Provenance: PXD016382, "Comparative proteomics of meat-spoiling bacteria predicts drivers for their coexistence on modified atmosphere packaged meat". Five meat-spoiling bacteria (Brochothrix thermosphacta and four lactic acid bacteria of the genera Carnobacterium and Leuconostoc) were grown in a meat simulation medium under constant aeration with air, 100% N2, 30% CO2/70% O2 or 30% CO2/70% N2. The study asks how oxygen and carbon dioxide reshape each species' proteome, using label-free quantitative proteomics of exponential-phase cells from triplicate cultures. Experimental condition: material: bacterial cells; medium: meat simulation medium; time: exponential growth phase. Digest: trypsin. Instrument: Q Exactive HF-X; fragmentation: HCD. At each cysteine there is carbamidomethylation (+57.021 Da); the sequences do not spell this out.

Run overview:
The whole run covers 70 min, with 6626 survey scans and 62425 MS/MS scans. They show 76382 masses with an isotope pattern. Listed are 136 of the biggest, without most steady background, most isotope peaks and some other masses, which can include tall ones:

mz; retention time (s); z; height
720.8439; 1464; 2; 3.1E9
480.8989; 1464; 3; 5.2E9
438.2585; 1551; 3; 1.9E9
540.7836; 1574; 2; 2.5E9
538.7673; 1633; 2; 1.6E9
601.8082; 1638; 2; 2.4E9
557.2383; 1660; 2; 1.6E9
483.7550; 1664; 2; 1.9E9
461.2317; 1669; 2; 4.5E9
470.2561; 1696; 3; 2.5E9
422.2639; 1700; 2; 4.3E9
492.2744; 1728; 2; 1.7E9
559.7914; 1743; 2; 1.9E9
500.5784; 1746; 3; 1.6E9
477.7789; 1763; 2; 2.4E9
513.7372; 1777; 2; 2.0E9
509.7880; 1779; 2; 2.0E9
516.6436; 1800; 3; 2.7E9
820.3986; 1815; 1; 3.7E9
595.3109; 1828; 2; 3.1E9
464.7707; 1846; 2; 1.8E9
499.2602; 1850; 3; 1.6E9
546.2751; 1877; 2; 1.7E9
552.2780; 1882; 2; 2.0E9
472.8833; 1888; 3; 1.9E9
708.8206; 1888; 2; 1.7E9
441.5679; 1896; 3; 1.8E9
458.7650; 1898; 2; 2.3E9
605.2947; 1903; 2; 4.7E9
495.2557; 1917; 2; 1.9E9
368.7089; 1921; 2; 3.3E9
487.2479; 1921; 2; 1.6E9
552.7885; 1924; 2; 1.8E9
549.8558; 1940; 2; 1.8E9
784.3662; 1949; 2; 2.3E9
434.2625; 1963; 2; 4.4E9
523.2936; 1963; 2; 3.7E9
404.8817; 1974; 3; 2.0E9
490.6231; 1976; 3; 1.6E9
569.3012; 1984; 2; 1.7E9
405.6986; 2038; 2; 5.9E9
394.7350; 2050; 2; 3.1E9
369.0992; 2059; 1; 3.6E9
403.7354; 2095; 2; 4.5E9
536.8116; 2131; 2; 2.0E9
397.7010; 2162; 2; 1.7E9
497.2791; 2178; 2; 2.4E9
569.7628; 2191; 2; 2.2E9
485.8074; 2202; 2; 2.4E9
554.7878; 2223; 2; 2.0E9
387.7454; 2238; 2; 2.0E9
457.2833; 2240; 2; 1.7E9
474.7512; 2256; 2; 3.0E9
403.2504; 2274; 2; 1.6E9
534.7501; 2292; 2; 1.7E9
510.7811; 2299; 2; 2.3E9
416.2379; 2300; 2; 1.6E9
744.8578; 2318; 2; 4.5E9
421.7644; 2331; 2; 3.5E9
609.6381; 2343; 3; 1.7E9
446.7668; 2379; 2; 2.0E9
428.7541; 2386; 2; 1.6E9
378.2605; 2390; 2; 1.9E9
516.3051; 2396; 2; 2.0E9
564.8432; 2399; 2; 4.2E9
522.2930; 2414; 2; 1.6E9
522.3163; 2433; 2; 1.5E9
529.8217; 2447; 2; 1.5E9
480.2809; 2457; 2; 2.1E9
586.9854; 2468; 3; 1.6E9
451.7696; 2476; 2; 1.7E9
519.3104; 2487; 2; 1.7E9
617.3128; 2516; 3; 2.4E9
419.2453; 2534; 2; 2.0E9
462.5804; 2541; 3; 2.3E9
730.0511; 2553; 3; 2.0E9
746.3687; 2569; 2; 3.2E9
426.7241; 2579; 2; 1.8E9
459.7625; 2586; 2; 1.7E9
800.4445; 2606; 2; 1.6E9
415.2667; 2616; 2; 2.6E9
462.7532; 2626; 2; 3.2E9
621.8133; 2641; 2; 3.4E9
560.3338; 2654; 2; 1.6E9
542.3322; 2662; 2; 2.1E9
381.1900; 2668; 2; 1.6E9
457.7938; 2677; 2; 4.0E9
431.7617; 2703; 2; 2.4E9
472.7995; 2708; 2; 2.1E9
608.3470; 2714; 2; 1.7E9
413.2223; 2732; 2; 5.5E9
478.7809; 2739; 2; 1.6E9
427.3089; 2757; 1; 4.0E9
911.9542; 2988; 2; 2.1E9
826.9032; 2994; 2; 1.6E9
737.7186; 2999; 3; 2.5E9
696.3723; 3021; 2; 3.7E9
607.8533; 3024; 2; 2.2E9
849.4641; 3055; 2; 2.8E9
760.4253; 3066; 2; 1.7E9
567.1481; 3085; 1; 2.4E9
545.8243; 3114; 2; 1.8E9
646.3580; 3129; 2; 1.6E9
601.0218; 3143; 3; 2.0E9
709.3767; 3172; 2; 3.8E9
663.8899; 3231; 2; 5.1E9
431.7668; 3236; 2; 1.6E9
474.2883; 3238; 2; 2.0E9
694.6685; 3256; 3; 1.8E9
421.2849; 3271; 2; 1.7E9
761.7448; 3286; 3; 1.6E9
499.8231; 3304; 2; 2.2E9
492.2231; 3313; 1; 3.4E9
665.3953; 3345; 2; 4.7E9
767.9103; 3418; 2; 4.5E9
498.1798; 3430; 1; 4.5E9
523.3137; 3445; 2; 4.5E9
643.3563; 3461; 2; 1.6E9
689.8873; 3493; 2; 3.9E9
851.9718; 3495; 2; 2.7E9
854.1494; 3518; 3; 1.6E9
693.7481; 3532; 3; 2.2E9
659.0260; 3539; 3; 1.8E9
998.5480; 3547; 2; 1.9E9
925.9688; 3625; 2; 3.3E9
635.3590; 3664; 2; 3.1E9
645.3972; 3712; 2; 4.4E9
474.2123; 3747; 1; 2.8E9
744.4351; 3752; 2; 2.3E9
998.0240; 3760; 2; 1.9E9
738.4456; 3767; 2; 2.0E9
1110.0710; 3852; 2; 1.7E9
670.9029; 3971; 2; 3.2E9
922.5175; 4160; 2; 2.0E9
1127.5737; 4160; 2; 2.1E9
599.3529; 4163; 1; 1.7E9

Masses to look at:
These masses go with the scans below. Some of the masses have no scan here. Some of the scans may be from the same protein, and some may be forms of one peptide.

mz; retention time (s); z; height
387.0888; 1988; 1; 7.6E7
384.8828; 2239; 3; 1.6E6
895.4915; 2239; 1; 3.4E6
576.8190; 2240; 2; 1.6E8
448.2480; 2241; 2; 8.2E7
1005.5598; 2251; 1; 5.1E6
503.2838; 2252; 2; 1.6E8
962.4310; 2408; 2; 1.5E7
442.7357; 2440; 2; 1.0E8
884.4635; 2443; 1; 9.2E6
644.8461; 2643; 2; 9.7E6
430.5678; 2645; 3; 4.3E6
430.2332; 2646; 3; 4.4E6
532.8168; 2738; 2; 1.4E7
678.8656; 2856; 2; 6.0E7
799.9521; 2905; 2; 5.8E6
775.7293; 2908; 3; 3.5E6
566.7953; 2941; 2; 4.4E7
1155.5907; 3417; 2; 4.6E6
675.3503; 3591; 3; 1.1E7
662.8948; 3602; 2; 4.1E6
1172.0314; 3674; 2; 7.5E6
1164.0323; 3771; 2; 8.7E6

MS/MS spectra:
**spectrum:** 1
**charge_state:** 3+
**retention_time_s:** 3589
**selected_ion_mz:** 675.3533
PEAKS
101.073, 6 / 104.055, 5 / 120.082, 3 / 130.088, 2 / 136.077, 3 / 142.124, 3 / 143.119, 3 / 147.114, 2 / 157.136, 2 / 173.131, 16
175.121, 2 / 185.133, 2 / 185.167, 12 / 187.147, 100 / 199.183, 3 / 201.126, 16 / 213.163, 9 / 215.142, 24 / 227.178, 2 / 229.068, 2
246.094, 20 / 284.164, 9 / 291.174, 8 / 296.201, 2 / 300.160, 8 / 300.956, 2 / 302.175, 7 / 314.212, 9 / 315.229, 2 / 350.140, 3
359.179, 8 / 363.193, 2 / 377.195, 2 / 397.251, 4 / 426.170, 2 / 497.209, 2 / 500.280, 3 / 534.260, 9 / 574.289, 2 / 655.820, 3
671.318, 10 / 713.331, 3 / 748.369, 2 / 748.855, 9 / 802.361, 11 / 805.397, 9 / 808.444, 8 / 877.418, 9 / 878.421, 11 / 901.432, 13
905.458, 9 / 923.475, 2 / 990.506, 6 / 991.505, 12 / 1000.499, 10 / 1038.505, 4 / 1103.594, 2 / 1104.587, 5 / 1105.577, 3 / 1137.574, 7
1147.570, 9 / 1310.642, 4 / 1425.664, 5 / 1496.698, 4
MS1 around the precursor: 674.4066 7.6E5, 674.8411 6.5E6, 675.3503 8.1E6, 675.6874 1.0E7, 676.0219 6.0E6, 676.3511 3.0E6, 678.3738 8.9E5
Possible sequences: {"TISILADYFVVMHGNSEK": "99%"}
From: Ribosomal silencing factor RsfS (rsfS, A0AAW9KDD1)
Assigned peaks:
104.055,Imm-M
120.082,Imm-F
130.088,y1-NH3
136.077,Imm-Y
147.114,y1
157.136,LA-CO internal
173.131,IS-CO internal
185.133,LA internal
187.147,a2
199.183,IL-CO internal
201.126,IS internal
215.142,b2
227.178,IL internal
284.164,b3-H2O
296.201,ISI-H2O internal
300.160,LAD internal
302.175,b3
314.212,ISI internal
350.140,ADY internal
363.193,y3
397.251,b4-H2O
426.170,DYF internal
497.209,ADYF internal
534.260,y5
574.289,y10++
655.820,y11++
671.318,y6
713.331,y12++
748.855,y13++
802.361,y7
805.397,y14++
901.432,y8
905.458,y16++
1000.499,y9
1147.570,y10
1310.642,y11
1425.664,y12
1496.698,y13
Further peaks fit a co-eluting peptide: LVVDDPFFEIR [z=2] - y1 175.121, b2 213.163, y6 808.444, y7 923.475, y8 1038.505, y9 1137.574

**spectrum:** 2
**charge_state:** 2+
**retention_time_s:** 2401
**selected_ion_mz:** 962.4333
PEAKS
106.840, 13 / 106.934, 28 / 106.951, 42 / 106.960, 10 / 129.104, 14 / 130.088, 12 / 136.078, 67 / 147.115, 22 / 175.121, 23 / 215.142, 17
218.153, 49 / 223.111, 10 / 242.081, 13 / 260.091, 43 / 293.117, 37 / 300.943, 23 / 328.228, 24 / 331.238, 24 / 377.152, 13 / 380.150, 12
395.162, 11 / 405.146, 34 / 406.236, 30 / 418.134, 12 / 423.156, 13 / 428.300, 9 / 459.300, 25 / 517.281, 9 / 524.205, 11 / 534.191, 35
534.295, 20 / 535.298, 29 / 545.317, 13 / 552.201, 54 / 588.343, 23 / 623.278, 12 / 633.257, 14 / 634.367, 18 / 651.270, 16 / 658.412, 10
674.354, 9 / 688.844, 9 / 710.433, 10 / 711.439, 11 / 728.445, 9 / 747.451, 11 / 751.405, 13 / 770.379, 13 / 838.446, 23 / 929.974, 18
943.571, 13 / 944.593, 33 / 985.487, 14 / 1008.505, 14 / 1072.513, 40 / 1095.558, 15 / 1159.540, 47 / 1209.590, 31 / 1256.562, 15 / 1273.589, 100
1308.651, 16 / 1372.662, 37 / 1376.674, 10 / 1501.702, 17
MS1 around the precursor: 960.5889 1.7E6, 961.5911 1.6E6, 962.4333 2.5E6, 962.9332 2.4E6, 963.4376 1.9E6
Possible sequences: {"DGSYEVNSSM(ox)SYEQIAK": "99%"}
From: Uncharacterized protein (RAK27_06285, A0AAW9JXA3)
Assigned peaks:
129.104,y1-H2O
130.088,y1-NH3
136.078,Imm-Y
147.115,y1
218.153,y2
242.081,b3-H2O
260.091,b3
293.117,YE internal
331.238,y3
380.150,SYE internal
395.162,a4
405.146,b4-H2O
423.156,b4
459.300,y4
524.205,a5
534.191,b5-H2O
552.201,b5
588.343,y5
623.278,a6
633.257,b6-H2O
651.270,b6
751.405,y6
838.446,y7
985.487,y8
1072.513,y9
1159.540,y10
1209.590,y11-CH4SO
1256.562,y11-NH3
1273.589,y11
1308.651,y12-CH4SO
1372.662,y12
1501.702,y13

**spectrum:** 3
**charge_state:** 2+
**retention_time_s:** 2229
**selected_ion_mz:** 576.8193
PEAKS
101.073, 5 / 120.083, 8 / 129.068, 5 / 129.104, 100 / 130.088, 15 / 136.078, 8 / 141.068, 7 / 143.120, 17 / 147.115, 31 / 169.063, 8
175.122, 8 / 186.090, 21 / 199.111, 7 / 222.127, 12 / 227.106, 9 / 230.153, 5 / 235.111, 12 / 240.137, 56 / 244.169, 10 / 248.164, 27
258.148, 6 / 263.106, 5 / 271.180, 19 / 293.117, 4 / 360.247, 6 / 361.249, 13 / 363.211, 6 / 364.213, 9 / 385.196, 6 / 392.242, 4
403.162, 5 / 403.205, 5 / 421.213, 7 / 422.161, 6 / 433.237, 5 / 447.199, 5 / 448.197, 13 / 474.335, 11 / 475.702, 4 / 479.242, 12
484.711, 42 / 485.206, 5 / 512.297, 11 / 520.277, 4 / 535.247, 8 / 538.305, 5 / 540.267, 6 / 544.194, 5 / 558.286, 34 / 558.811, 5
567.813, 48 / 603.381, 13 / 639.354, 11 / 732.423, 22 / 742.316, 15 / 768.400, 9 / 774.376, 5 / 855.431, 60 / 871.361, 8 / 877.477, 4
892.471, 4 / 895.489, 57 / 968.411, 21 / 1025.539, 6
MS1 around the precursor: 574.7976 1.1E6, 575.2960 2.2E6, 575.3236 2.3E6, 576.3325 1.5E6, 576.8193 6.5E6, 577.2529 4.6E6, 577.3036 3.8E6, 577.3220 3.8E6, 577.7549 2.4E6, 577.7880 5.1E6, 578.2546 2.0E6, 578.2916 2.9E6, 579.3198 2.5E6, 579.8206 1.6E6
Possible sequences: {"EKYEELLTK": "99%"}
From: Uncharacterized protein (RAK27_06285, A0AAW9JXA3)
Assigned peaks:
129.104,y1-H2O
130.088,y1-NH3
136.078,Imm-Y
147.115,y1
230.153,a2
240.137,b2-H2O
248.164,y2
258.148,b2
361.249,y3
403.205,b3-H2O
421.213,b3
422.161,YEE internal
474.335,y4
512.297,y8++
535.247,YEEL internal
567.813,precursor-H2O++
603.381,y5
732.423,y6
774.376,b6-H2O
877.477,y7-H2O
895.489,y7
Further peaks fit a co-eluting peptide: GAGISETYTVR [z=2] - b2 129.068, y1 175.122, b3 186.090, y4 538.305, y5 639.354, y6 768.400, y7 855.431, y9 1025.539

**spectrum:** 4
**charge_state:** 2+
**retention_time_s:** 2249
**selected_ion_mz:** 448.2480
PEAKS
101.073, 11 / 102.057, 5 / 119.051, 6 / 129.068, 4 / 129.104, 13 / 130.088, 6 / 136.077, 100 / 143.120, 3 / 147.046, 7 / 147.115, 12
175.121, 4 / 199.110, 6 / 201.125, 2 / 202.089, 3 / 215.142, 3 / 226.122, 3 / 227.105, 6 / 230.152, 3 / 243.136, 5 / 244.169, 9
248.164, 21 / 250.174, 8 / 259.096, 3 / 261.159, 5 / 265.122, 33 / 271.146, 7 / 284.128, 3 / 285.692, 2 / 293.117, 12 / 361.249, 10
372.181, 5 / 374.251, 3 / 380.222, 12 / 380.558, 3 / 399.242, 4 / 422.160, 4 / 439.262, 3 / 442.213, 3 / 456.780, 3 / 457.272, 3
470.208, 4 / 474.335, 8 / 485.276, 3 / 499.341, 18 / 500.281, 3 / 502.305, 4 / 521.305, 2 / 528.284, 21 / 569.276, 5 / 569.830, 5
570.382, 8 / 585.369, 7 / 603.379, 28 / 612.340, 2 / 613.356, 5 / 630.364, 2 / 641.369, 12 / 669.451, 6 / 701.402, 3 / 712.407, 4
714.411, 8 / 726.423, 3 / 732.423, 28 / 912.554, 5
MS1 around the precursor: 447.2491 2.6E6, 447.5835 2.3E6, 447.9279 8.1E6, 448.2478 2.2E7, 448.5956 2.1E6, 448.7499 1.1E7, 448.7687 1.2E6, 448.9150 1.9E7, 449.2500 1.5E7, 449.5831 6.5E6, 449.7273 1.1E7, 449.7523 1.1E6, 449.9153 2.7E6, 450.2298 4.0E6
Against scan 3, this peptide measures about 257.14 Da lighter. Recurring here: scan 3's y1, y2, y3, y4, y5 and y6.
Possible sequences: {"YEELLTK": "99%"}
From: Uncharacterized protein (RAK27_06285, A0AAW9JXA3)
Assigned peaks:
102.057,Imm-E
129.104,y1-H2O
130.088,y1-NH3
136.077,Imm-Y
147.115,y1
215.142,LT internal
230.152,y2-H2O
243.136,EL internal
248.164,y2
259.096,EE internal
265.122,a2
293.117,b2
361.249,y3
372.181,EEL internal
422.160,b3
457.272,ELLT internal
474.335,y4
585.369,y5-H2O
603.379,y5
714.411,y6-H2O
732.423,y6
Further peaks fit a co-eluting peptide: RIEELAQQLNK [z=3] - y2 261.159, b3 399.242, y4 502.305, b4 528.284, y5 630.364, b5 641.369, y6 701.402, b6 712.407

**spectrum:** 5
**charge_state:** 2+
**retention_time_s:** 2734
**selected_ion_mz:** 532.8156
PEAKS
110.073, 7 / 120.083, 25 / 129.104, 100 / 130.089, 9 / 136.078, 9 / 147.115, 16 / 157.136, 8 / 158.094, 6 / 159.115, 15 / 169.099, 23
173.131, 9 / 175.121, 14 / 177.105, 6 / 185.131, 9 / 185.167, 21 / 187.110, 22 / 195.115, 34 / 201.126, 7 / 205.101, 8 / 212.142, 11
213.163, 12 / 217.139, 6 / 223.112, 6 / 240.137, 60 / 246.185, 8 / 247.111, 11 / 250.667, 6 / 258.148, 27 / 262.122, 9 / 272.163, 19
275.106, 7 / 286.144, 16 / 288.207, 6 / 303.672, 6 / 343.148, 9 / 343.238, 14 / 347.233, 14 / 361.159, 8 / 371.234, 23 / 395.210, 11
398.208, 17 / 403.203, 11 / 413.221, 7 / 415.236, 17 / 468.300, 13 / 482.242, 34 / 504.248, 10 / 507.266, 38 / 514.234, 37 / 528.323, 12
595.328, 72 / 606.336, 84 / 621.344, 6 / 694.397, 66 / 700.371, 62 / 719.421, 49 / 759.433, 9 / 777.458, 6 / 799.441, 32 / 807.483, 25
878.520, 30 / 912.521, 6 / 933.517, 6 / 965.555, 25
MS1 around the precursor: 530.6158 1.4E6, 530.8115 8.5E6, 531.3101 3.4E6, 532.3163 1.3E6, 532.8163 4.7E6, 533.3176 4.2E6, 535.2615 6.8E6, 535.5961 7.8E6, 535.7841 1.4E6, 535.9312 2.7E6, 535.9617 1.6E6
Possible sequences: {"VSALVLSGYR": "99%"}
From: Uncharacterized protein (RAK27_06285, A0AAW9JXA3)
Assigned peaks:
136.078,Imm-Y
158.094,y1-NH3
159.115,a2
169.099,b2-H2O
175.121,y1
187.110,b2
240.137,b3-H2O
258.148,b3
272.163,SAL internal
343.238,a4
371.234,b4
395.210,y3
482.242,y4
595.328,y5
694.397,y6
807.483,y7
878.520,y8
965.555,y9

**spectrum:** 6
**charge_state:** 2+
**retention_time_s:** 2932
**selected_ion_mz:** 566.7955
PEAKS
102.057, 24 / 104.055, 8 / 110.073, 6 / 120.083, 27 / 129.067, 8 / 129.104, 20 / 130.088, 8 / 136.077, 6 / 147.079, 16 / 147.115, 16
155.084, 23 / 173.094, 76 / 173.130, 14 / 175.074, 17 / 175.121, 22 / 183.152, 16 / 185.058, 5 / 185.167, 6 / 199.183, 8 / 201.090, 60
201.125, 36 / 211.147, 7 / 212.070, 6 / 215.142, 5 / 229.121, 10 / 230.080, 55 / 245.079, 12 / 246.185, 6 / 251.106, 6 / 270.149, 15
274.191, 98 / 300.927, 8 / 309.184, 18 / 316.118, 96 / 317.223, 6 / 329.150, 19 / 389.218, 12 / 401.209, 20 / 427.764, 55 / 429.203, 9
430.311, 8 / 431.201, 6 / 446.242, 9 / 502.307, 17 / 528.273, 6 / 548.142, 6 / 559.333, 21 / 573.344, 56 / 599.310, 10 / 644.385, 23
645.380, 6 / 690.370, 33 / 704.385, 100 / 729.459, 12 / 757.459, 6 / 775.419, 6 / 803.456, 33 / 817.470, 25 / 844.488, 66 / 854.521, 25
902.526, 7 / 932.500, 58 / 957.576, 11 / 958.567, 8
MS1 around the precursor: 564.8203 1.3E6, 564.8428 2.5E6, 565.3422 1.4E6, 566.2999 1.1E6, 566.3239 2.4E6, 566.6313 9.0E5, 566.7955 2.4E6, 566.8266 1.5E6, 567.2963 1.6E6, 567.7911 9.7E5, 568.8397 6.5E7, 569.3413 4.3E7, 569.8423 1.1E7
Possible sequences: {"AEDIMALDVR": "99%"}
From: Ribosomal silencing factor RsfS (rsfS, A0AAW9KDD1)
Assigned peaks:
102.057,Imm-E
104.055,Imm-M
173.094,a2
175.121,y1
201.090,b2
201.125,DI-CO internal
229.121,DI internal
245.079,ED internal
274.191,y2
316.118,b3
389.218,y3
401.209,a4
429.203,b4
431.201,DIMA internal
502.307,y4
573.344,y5
704.385,y6
817.470,y7
932.500,y8

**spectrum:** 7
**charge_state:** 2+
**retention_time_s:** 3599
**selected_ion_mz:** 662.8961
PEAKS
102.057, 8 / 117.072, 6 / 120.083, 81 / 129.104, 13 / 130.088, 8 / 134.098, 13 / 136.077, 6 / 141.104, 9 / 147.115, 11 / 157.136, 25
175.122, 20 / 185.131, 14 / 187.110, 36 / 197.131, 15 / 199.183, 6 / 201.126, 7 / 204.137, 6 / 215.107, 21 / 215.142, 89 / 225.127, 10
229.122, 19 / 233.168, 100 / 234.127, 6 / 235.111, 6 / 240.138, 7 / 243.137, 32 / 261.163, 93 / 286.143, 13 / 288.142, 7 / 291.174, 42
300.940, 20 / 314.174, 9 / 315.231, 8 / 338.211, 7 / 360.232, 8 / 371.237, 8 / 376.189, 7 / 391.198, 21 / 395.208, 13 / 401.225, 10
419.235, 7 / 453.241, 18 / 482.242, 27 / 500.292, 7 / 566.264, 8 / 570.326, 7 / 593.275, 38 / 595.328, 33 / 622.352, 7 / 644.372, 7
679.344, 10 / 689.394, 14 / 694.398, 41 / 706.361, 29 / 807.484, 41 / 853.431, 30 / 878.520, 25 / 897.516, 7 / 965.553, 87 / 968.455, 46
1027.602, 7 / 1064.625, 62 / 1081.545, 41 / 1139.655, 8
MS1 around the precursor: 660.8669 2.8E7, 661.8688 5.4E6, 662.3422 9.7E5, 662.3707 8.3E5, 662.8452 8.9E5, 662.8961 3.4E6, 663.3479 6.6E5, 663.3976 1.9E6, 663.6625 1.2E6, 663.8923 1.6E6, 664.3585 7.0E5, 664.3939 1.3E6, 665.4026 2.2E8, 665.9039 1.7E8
Compared with scan 5, this peptide measures about 260.16 Da heavier. Recurring here: that scan's y1, y3, y4, y5, y6, y7, y8 and y9.
Possible sequences: {"FLVSALVLSGYR": "99%"}
From: Uncharacterized protein (RAK27_06285, A0AAW9JXA3)
Assigned peaks:
120.083,Imm-F
136.077,Imm-Y
157.136,AL-CO internal
175.122,y1
185.131,AL internal
187.110,VS internal
201.126,LS internal
233.168,a2
261.163,b2
360.232,b3
371.237,LVSA internal
395.208,y3
482.242,y4
500.292,b5-H2O
595.328,y5
694.398,y6
807.484,y7
878.520,y8
965.553,y9
1064.625,y10

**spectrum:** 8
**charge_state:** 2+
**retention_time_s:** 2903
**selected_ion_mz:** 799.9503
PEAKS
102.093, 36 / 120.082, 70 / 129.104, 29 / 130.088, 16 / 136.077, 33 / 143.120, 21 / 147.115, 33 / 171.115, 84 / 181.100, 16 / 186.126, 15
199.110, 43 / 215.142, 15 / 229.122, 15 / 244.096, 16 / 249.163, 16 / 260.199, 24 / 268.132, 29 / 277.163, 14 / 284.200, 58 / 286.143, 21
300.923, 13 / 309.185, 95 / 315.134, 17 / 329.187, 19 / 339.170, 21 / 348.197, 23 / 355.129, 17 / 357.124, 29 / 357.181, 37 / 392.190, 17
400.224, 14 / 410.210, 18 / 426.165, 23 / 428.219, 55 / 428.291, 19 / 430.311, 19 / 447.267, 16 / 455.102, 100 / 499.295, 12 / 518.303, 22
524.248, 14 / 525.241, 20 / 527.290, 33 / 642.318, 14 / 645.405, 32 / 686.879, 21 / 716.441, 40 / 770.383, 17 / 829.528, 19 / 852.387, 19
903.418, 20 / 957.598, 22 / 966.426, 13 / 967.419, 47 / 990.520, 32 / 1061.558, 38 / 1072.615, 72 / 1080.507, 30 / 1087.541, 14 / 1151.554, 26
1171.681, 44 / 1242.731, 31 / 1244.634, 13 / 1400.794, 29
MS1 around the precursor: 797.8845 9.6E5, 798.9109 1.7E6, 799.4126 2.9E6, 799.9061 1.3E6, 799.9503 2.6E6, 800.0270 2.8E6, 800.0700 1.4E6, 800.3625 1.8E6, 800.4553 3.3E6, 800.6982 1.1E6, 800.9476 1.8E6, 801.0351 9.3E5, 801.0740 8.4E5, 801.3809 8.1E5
Possible sequences: {"PTSAAVDQLASQGIIK": "99%"}
From: Uncharacterized protein (RAK27_06285, A0AAW9JXA3)
Assigned peaks:
129.104,y1-H2O
130.088,y1-NH3
147.115,y1
171.115,a2
181.100,b2-H2O
199.110,b2
244.096,DQ internal
260.199,y2
268.132,b3-H2O
284.200,GII internal
286.143,b3
329.187,a4
339.170,b4-H2O
357.181,b4
400.224,a5
410.210,b5-H2O
428.219,b5
430.311,y4
499.295,a6
527.290,b6
642.318,b7
645.405,y6
716.441,y7
770.383,b8
829.528,y8
957.598,y9
1072.615,y10
1171.681,y11
1242.731,y12
1400.794,y14

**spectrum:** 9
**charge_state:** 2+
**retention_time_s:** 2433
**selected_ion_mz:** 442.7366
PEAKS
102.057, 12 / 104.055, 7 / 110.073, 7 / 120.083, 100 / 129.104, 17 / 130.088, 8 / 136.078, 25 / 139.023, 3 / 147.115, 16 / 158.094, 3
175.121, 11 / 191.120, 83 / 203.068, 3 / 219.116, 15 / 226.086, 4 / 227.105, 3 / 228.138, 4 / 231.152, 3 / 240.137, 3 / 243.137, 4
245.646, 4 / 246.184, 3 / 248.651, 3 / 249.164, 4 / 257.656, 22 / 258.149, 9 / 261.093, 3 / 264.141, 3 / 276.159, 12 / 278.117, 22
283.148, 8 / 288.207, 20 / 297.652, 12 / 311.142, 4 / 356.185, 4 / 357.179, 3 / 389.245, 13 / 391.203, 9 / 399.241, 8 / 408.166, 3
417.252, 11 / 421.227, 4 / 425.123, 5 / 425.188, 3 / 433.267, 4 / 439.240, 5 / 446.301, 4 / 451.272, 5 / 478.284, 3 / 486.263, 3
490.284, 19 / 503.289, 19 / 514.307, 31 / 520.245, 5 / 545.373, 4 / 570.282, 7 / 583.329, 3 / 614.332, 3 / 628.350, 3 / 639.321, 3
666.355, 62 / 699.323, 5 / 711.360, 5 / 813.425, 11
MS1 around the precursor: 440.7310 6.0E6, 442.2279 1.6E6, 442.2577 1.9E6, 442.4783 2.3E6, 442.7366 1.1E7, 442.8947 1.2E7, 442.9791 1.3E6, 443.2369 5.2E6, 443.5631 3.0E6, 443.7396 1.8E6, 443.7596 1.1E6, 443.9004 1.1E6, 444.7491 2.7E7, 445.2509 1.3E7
Possible sequences: {"AFYNLEK": "99%"}
From: Ribosomal silencing factor RsfS (rsfS, A0AAW9KDD1)
Assigned peaks:
102.057,Imm-E
120.083,Imm-F
129.104,y1-H2O
130.088,y1-NH3
136.078,Imm-Y
147.115,y1
191.120,a2
219.116,b2
228.138,NL internal
243.137,LE internal
258.149,y2-H2O
276.159,y2
278.117,YN internal
283.148,FY-CO internal
311.142,FY internal
357.179,NLE internal
389.245,y3
391.203,YNL internal
425.188,FYN internal
486.263,y4-NH3
503.289,y4
520.245,YNLE internal
666.355,y5
813.425,y6
Further peaks fit a co-eluting peptide: KYFMENPELR [z=3] - y1 175.121, y2 288.207, y3 417.252, b3 439.240, y4 514.307, b4 570.282, y5 628.350, b5 699.323

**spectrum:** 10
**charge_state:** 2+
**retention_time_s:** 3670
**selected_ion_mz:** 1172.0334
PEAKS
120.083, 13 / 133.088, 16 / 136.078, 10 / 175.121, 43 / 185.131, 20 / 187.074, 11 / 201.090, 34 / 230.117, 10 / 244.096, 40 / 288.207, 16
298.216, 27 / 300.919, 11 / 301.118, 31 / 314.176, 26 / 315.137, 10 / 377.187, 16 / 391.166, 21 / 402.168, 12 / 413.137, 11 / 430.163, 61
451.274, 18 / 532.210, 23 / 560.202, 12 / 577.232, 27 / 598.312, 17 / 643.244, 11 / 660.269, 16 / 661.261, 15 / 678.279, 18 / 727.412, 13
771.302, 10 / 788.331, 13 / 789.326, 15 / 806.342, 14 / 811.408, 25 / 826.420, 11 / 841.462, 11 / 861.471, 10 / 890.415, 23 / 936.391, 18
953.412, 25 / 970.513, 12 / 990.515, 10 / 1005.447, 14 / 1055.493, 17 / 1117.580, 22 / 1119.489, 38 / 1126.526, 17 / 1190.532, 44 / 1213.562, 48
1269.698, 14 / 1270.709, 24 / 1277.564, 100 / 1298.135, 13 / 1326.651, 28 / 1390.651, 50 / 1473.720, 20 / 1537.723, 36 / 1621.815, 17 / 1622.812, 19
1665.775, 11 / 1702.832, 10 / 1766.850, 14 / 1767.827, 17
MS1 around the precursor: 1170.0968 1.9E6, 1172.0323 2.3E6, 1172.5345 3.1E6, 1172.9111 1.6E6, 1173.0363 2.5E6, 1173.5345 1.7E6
Possible sequences: {"DANEFTQFLSANDYEM(ox)YIR": "99%"}
From: Uncharacterized protein (RAK27_06285, A0AAW9JXA3)
Assigned peaks:
120.083,Imm-F
136.078,Imm-Y
175.121,y1
187.074,b2
230.117,TQ internal
244.096,NE internal
288.207,y2
301.118,b3
315.137,ANE internal
377.187,FTQ internal
391.166,NEF internal
402.168,a4
413.137,b4-NH3
430.163,b4
451.274,y3
560.202,b5-NH3
577.232,b5
598.312,y4
660.269,b6-H2O
661.261,b6-NH3
678.279,b6
788.331,b7-H2O
806.342,b7
826.420,y6-CH4SO
890.415,y6
936.391,b8-NH3
953.412,b8
1005.447,y7
1055.493,y8-CH4SO
1119.489,y8
1126.526,y9-CH4SO
1190.532,y9
1213.562,y10-CH4SO
1277.564,y10
1326.651,y11-CH4SO
1390.651,y11
1473.720,y12-CH4SO
1537.723,y12
1665.775,y13
1702.832,y14-CH4SO

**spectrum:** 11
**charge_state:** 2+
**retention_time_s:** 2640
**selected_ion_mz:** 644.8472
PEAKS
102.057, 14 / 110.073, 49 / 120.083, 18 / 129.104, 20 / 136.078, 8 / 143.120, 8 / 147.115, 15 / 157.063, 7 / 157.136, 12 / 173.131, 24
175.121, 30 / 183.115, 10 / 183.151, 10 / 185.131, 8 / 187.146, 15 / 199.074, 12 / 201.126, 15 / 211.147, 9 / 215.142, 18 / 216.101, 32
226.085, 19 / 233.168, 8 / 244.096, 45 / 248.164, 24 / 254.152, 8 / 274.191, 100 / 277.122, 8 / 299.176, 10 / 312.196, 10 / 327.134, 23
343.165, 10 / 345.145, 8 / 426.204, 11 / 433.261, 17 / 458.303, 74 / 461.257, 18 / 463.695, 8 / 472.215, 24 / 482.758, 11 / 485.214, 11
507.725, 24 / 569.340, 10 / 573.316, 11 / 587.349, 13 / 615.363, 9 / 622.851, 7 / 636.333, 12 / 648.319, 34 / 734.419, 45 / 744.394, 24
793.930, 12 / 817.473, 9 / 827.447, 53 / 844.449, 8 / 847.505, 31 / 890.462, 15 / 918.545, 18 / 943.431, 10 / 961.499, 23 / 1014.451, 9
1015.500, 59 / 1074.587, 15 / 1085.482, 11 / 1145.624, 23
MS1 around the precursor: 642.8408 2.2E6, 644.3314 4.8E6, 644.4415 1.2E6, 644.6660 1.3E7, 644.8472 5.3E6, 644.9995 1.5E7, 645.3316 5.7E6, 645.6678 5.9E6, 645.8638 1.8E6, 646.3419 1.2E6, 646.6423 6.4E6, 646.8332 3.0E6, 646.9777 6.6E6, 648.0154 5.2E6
Against scan 6, the neutral mass is about 156.10 Da heavier. The peaks in common include scan 6's y1, y2 and y7.
Possible sequences: {"RAEDIMALDVR": "90%"}
From: Ribosomal silencing factor RsfS (rsfS, A0AAW9KDD1)
Assigned peaks:
102.057,Imm-E
175.121,y1
274.191,y2
636.333,precursor-NH3++
817.473,y7
1015.500,b9

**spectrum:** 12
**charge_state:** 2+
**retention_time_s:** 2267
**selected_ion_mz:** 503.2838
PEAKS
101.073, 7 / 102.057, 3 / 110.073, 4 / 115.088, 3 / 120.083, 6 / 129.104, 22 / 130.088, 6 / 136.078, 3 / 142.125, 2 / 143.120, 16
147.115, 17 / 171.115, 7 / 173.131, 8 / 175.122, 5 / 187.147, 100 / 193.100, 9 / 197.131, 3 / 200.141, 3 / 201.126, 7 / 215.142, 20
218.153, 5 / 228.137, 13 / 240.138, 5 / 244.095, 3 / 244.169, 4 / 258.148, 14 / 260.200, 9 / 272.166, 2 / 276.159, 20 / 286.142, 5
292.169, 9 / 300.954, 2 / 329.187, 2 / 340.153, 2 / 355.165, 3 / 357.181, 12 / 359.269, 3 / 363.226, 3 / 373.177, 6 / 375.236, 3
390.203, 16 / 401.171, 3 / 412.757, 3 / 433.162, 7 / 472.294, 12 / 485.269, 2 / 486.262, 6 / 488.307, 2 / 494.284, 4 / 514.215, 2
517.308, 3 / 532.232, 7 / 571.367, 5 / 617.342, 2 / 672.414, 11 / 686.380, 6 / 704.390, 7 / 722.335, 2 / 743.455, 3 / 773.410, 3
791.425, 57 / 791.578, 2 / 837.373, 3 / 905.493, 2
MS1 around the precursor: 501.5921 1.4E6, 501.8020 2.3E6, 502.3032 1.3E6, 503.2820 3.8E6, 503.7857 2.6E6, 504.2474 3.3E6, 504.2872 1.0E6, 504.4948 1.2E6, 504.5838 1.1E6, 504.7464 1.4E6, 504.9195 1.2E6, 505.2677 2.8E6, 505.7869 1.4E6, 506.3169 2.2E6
Possible sequences: {"TLSSEEVLK": "99%"}
From: Ribosomal silencing factor RsfS (rsfS, A0AAW9KDD1)
Assigned peaks:
102.057,Imm-E
129.104,y1-H2O
130.088,y1-NH3
147.115,y1
173.131,LS-CO internal
187.147,a2
197.131,b2-H2O
201.126,LS internal
215.142,b2
260.200,y2
359.269,y3
433.162,SSEE internal
494.284,precursor-H2O++
686.380,y6-H2O
704.390,y6
773.410,y7-H2O
791.425,y7

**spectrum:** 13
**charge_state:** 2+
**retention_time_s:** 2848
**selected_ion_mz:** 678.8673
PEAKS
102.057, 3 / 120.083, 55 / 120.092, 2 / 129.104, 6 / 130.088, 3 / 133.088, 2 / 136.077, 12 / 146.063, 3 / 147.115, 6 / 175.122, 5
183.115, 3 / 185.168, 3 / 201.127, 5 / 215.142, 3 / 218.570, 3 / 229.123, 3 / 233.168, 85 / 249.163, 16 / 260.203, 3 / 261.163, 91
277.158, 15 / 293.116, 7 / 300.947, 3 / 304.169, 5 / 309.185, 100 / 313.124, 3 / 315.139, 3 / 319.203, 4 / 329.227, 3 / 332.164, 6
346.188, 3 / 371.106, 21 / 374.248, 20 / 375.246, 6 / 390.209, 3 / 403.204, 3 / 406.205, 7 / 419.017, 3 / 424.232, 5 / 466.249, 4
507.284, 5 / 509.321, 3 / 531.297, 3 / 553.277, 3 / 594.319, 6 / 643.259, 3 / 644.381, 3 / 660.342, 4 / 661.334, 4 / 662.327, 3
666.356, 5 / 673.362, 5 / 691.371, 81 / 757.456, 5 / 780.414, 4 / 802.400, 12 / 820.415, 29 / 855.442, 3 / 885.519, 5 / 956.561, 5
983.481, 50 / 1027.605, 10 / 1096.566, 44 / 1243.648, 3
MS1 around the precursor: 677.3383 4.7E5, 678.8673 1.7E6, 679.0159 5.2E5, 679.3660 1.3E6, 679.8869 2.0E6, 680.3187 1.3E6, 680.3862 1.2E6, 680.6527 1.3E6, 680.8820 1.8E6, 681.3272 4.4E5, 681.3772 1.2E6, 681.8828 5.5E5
Possible sequences: {"LFLYEPSTSTAK": "99%"}
From: Uncharacterized protein (RAK27_06285, A0AAW9JXA3)
Assigned peaks:
102.057,Imm-E
120.083,Imm-F
129.104,y1-H2O
130.088,y1-NH3
136.077,Imm-Y
147.115,y1
201.127,y2-NH3
233.168,a2
249.163,LY-CO internal
261.163,b2
277.158,LY internal
293.116,YE internal
319.203,y3
346.188,y7++
374.248,b3
406.205,LYE internal
424.232,FLY internal
507.284,y5
594.319,y6
666.356,b5
673.362,y7-H2O
691.371,y7
802.400,y8-H2O
820.415,y8
983.481,y9
1096.566,y10
1243.648,y11

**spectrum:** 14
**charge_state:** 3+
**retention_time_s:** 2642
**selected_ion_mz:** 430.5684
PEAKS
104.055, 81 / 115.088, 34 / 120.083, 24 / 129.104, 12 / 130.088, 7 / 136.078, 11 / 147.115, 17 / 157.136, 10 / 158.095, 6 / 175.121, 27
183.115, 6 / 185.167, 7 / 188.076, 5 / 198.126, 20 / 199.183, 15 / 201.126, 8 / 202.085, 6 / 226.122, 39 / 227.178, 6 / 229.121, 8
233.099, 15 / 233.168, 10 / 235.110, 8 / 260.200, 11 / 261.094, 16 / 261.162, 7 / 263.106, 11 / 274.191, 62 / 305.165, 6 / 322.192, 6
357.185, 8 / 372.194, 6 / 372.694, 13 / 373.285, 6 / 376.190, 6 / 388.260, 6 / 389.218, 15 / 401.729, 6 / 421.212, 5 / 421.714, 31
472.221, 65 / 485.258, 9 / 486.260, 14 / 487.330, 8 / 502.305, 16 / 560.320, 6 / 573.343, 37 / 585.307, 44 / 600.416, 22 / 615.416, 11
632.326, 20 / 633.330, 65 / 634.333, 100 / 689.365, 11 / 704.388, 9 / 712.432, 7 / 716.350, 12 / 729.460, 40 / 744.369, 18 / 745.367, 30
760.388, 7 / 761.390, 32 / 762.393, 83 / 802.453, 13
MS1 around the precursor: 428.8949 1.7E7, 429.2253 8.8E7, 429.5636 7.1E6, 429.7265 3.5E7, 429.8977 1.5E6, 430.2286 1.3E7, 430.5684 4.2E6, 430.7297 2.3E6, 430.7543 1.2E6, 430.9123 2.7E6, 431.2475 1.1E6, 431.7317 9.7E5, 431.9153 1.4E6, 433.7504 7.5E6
Possible sequences: {"RAEDIMALDVR as its M+1 isotope": "99%"}
From: Ribosomal silencing factor RsfS (rsfS, A0AAW9KDD1)
Assigned peaks:
104.055,Imm-M
158.095,y1-NH3
175.121,y1
274.191,y2
372.194,y3-NH3
389.218,y3
472.221,b4
502.305,y4
573.343,y5
585.307,b5
704.388,y6
716.350,b6

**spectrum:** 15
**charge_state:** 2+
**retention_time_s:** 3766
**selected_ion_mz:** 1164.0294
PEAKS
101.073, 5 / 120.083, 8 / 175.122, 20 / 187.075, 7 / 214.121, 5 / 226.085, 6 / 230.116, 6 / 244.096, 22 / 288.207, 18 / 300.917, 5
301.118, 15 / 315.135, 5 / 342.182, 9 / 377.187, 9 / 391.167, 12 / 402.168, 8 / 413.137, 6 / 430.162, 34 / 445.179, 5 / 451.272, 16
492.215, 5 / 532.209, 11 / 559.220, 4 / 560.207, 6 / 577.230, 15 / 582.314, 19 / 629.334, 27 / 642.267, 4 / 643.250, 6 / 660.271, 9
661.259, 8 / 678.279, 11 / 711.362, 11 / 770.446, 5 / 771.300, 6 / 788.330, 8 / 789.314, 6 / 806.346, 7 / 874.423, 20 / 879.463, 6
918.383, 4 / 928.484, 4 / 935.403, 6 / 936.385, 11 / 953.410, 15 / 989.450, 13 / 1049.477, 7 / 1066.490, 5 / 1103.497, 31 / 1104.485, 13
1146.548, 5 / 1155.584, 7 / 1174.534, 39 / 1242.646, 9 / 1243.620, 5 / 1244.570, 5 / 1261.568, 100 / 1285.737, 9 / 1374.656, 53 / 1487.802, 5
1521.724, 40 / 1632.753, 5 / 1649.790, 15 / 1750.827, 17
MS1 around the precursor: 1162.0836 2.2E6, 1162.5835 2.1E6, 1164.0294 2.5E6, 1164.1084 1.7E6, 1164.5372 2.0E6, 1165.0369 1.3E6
Relative to scan 10, this peptide measures about 16.01 Da lighter. Recurring here: scan 10's b4, b5, b6, b7, b8, y1, y2 and y3. Shifted by that mass: scan 10's y4 to 582.314, y6 to 874.423, y7 to 989.450, y8 to 1103.497, y9 to 1174.534.
Possible sequences: {"DANEFTQFLSANDYEMYIR": "99%"}
From: Uncharacterized protein (RAK27_06285, A0AAW9JXA3)
Assigned peaks:
101.073,Imm-Q
120.083,Imm-F
175.122,y1
187.075,b2
226.085,NE-H2O internal
230.116,TQ internal
244.096,NE internal
288.207,y2
301.118,b3
315.135,ANE internal
377.187,FTQ internal
391.167,NEF internal
402.168,a4
413.137,b4-NH3
430.162,b4
451.272,y3
492.215,NEFT internal
559.220,b5-H2O
560.207,b5-NH3
577.230,b5
582.314,y4
660.271,b6-H2O
661.259,b6-NH3
678.279,b6
711.362,y5
788.330,b7-H2O
789.314,b7-NH3
806.346,b7
874.423,y6
935.403,b8-H2O
936.385,b8-NH3
953.410,b8
989.450,y7
1049.477,b9-NH3
1066.490,b9
1103.497,y8
1174.534,y9
1261.568,y10
1374.656,y11
1521.724,y12
1632.753,y13-NH3
1649.790,y13
1750.827,y14

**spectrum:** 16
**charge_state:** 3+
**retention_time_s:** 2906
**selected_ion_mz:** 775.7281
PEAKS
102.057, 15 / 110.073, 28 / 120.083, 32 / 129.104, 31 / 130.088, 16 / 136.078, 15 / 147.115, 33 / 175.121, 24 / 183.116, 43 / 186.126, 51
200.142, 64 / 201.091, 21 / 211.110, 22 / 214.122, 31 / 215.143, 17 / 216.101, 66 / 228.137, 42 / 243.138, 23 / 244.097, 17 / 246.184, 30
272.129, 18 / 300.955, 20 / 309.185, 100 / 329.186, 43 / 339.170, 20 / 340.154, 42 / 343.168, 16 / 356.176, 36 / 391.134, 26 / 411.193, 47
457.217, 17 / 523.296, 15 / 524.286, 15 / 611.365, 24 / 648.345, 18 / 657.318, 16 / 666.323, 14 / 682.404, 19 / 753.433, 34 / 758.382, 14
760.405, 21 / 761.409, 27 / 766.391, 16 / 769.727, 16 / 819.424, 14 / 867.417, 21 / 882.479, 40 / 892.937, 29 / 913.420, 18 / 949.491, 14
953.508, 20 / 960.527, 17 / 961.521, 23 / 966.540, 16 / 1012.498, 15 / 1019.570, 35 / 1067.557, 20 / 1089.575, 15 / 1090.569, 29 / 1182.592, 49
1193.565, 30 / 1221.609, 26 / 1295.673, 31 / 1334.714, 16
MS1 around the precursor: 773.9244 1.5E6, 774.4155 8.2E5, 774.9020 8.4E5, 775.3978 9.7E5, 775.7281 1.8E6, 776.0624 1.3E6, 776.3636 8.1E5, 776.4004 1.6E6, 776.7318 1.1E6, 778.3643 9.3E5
Possible sequences: {"QVEAIM(ox)NEVIDNAEAAHVEVK": "99%"}
From: Ribosomal silencing factor RsfS (rsfS, A0AAW9KDD1)
Assigned peaks:
102.057,Imm-E
110.073,Imm-H
129.104,y1-H2O
130.088,y1-NH3
147.115,y1
200.142,a2
211.110,b2-NH3
228.137,b2
246.184,y2
272.129,AEA internal
329.186,a3
339.170,b3-H2O
340.154,b3-NH3
343.168,NEV internal
391.134,M(ox)NE internal
411.193,b4-NH3
523.296,b5-H2O
611.365,y5
648.345,y12++
682.404,y6
753.433,y7
769.727,precursor-H2O+++
819.424,y15++
882.479,y8
892.937,y16++
913.420,b8-H2O
949.491,y17++
953.508,y9
1012.498,b9-H2O
1067.557,y10
1182.592,y11
1295.673,y12

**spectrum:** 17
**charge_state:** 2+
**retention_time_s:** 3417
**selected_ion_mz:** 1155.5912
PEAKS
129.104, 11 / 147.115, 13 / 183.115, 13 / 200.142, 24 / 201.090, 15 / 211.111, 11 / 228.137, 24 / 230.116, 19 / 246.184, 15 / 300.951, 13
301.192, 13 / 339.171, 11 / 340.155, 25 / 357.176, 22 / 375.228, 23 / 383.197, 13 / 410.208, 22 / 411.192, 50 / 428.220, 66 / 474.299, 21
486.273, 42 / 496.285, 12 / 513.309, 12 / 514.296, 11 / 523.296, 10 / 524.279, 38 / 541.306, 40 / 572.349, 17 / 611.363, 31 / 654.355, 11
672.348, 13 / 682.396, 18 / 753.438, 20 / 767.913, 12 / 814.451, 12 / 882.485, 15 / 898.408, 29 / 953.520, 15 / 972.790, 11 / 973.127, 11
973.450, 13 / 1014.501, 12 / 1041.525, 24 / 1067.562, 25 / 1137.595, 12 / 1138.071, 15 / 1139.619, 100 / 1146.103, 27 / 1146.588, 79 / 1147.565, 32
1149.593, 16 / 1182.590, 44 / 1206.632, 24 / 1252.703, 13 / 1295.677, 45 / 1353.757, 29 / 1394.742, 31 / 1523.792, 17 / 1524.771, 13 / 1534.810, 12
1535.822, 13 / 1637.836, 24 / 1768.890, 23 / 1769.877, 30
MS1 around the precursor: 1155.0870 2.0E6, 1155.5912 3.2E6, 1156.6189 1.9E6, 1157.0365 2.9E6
Possible sequences: {"QVEAIMNEVIDNAEAAHVEVK as its M+1 isotope": "99%"}
From: Ribosomal silencing factor RsfS (rsfS, A0AAW9KDD1)
Assigned peaks:
129.104,y1-H2O
147.115,y1
200.142,a2
201.090,EA internal
211.111,b2-NH3
228.137,b2
246.184,y2
339.171,b3-H2O
340.155,b3-NH3
375.228,y3
410.208,b4-H2O
411.192,b4-NH3
428.220,b4
474.299,y4
513.309,a5
523.296,b5-H2O
524.279,b5-NH3
541.306,b5
611.363,y5
672.348,b6
682.396,y6
753.438,y7
882.485,y8
898.408,b8-NH3
953.520,y9
1014.501,b9
1041.525,y19++
1067.562,y10
1146.588,precursor-NH3++
1182.590,y11
1295.677,y12
1394.742,y13
1523.792,y14
1637.836,y15
1768.890,y16

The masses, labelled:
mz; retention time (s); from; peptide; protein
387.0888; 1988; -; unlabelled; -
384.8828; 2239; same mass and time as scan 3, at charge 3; EKYEELLTK; Uncharacterized protein (A0AAW9JXA3)
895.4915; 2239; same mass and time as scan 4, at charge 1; YEELLTK; Uncharacterized protein (A0AAW9JXA3)
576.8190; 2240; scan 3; EKYEELLTK; Uncharacterized protein (A0AAW9JXA3)
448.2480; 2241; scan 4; YEELLTK; Uncharacterized protein (A0AAW9JXA3)
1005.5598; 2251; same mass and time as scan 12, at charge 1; TLSSEEVLK; rsfS
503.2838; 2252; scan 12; TLSSEEVLK; rsfS
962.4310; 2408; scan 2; DGSYEVNSSM(ox)SYEQIAK; Uncharacterized protein (A0AAW9JXA3)
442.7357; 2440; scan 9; AFYNLEK; rsfS
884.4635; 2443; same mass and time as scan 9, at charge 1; AFYNLEK; rsfS
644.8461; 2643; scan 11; RAEDIMALDVR; rsfS
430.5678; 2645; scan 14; RAEDIMALDVR as its M+1 isotope; rsfS
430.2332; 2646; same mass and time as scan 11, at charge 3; RAEDIMALDVR; rsfS
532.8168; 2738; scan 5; VSALVLSGYR; Uncharacterized protein (A0AAW9JXA3)
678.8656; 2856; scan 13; LFLYEPSTSTAK; Uncharacterized protein (A0AAW9JXA3)
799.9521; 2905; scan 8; PTSAAVDQLASQGIIK; Uncharacterized protein (A0AAW9JXA3)
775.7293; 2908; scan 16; QVEAIM(ox)NEVIDNAEAAHVEVK; rsfS
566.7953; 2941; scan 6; AEDIMALDVR; rsfS
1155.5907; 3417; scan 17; QVEAIMNEVIDNAEAAHVEVK as its M+1 isotope; rsfS
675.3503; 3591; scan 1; TISILADYFVVMHGNSEK; rsfS
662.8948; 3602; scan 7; FLVSALVLSGYR; Uncharacterized protein (A0AAW9JXA3)
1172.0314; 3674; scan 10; DANEFTQFLSANDYEM(ox)YIR; Uncharacterized protein (A0AAW9JXA3)
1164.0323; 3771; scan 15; DANEFTQFLSANDYEMYIR; Uncharacterized protein (A0AAW9JXA3)

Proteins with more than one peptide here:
- Scans 1, 6, 9, 11, 12, 14, 16 and 17: 6 peptides of Ribosomal silencing factor RsfS (rsfS, A0AAW9KDD1). These scans cover residues 2-10, 20-69 and 98-104 of its 119 residues.
- Scans 2, 3, 4, 5, 7, 8, 10, 13 and 15: 8 peptides of Uncharacterized protein (RAK27_06285, A0AAW9JXA3). These scans cover residues 13-36, 56-64 and 132-183 of its 188 residues.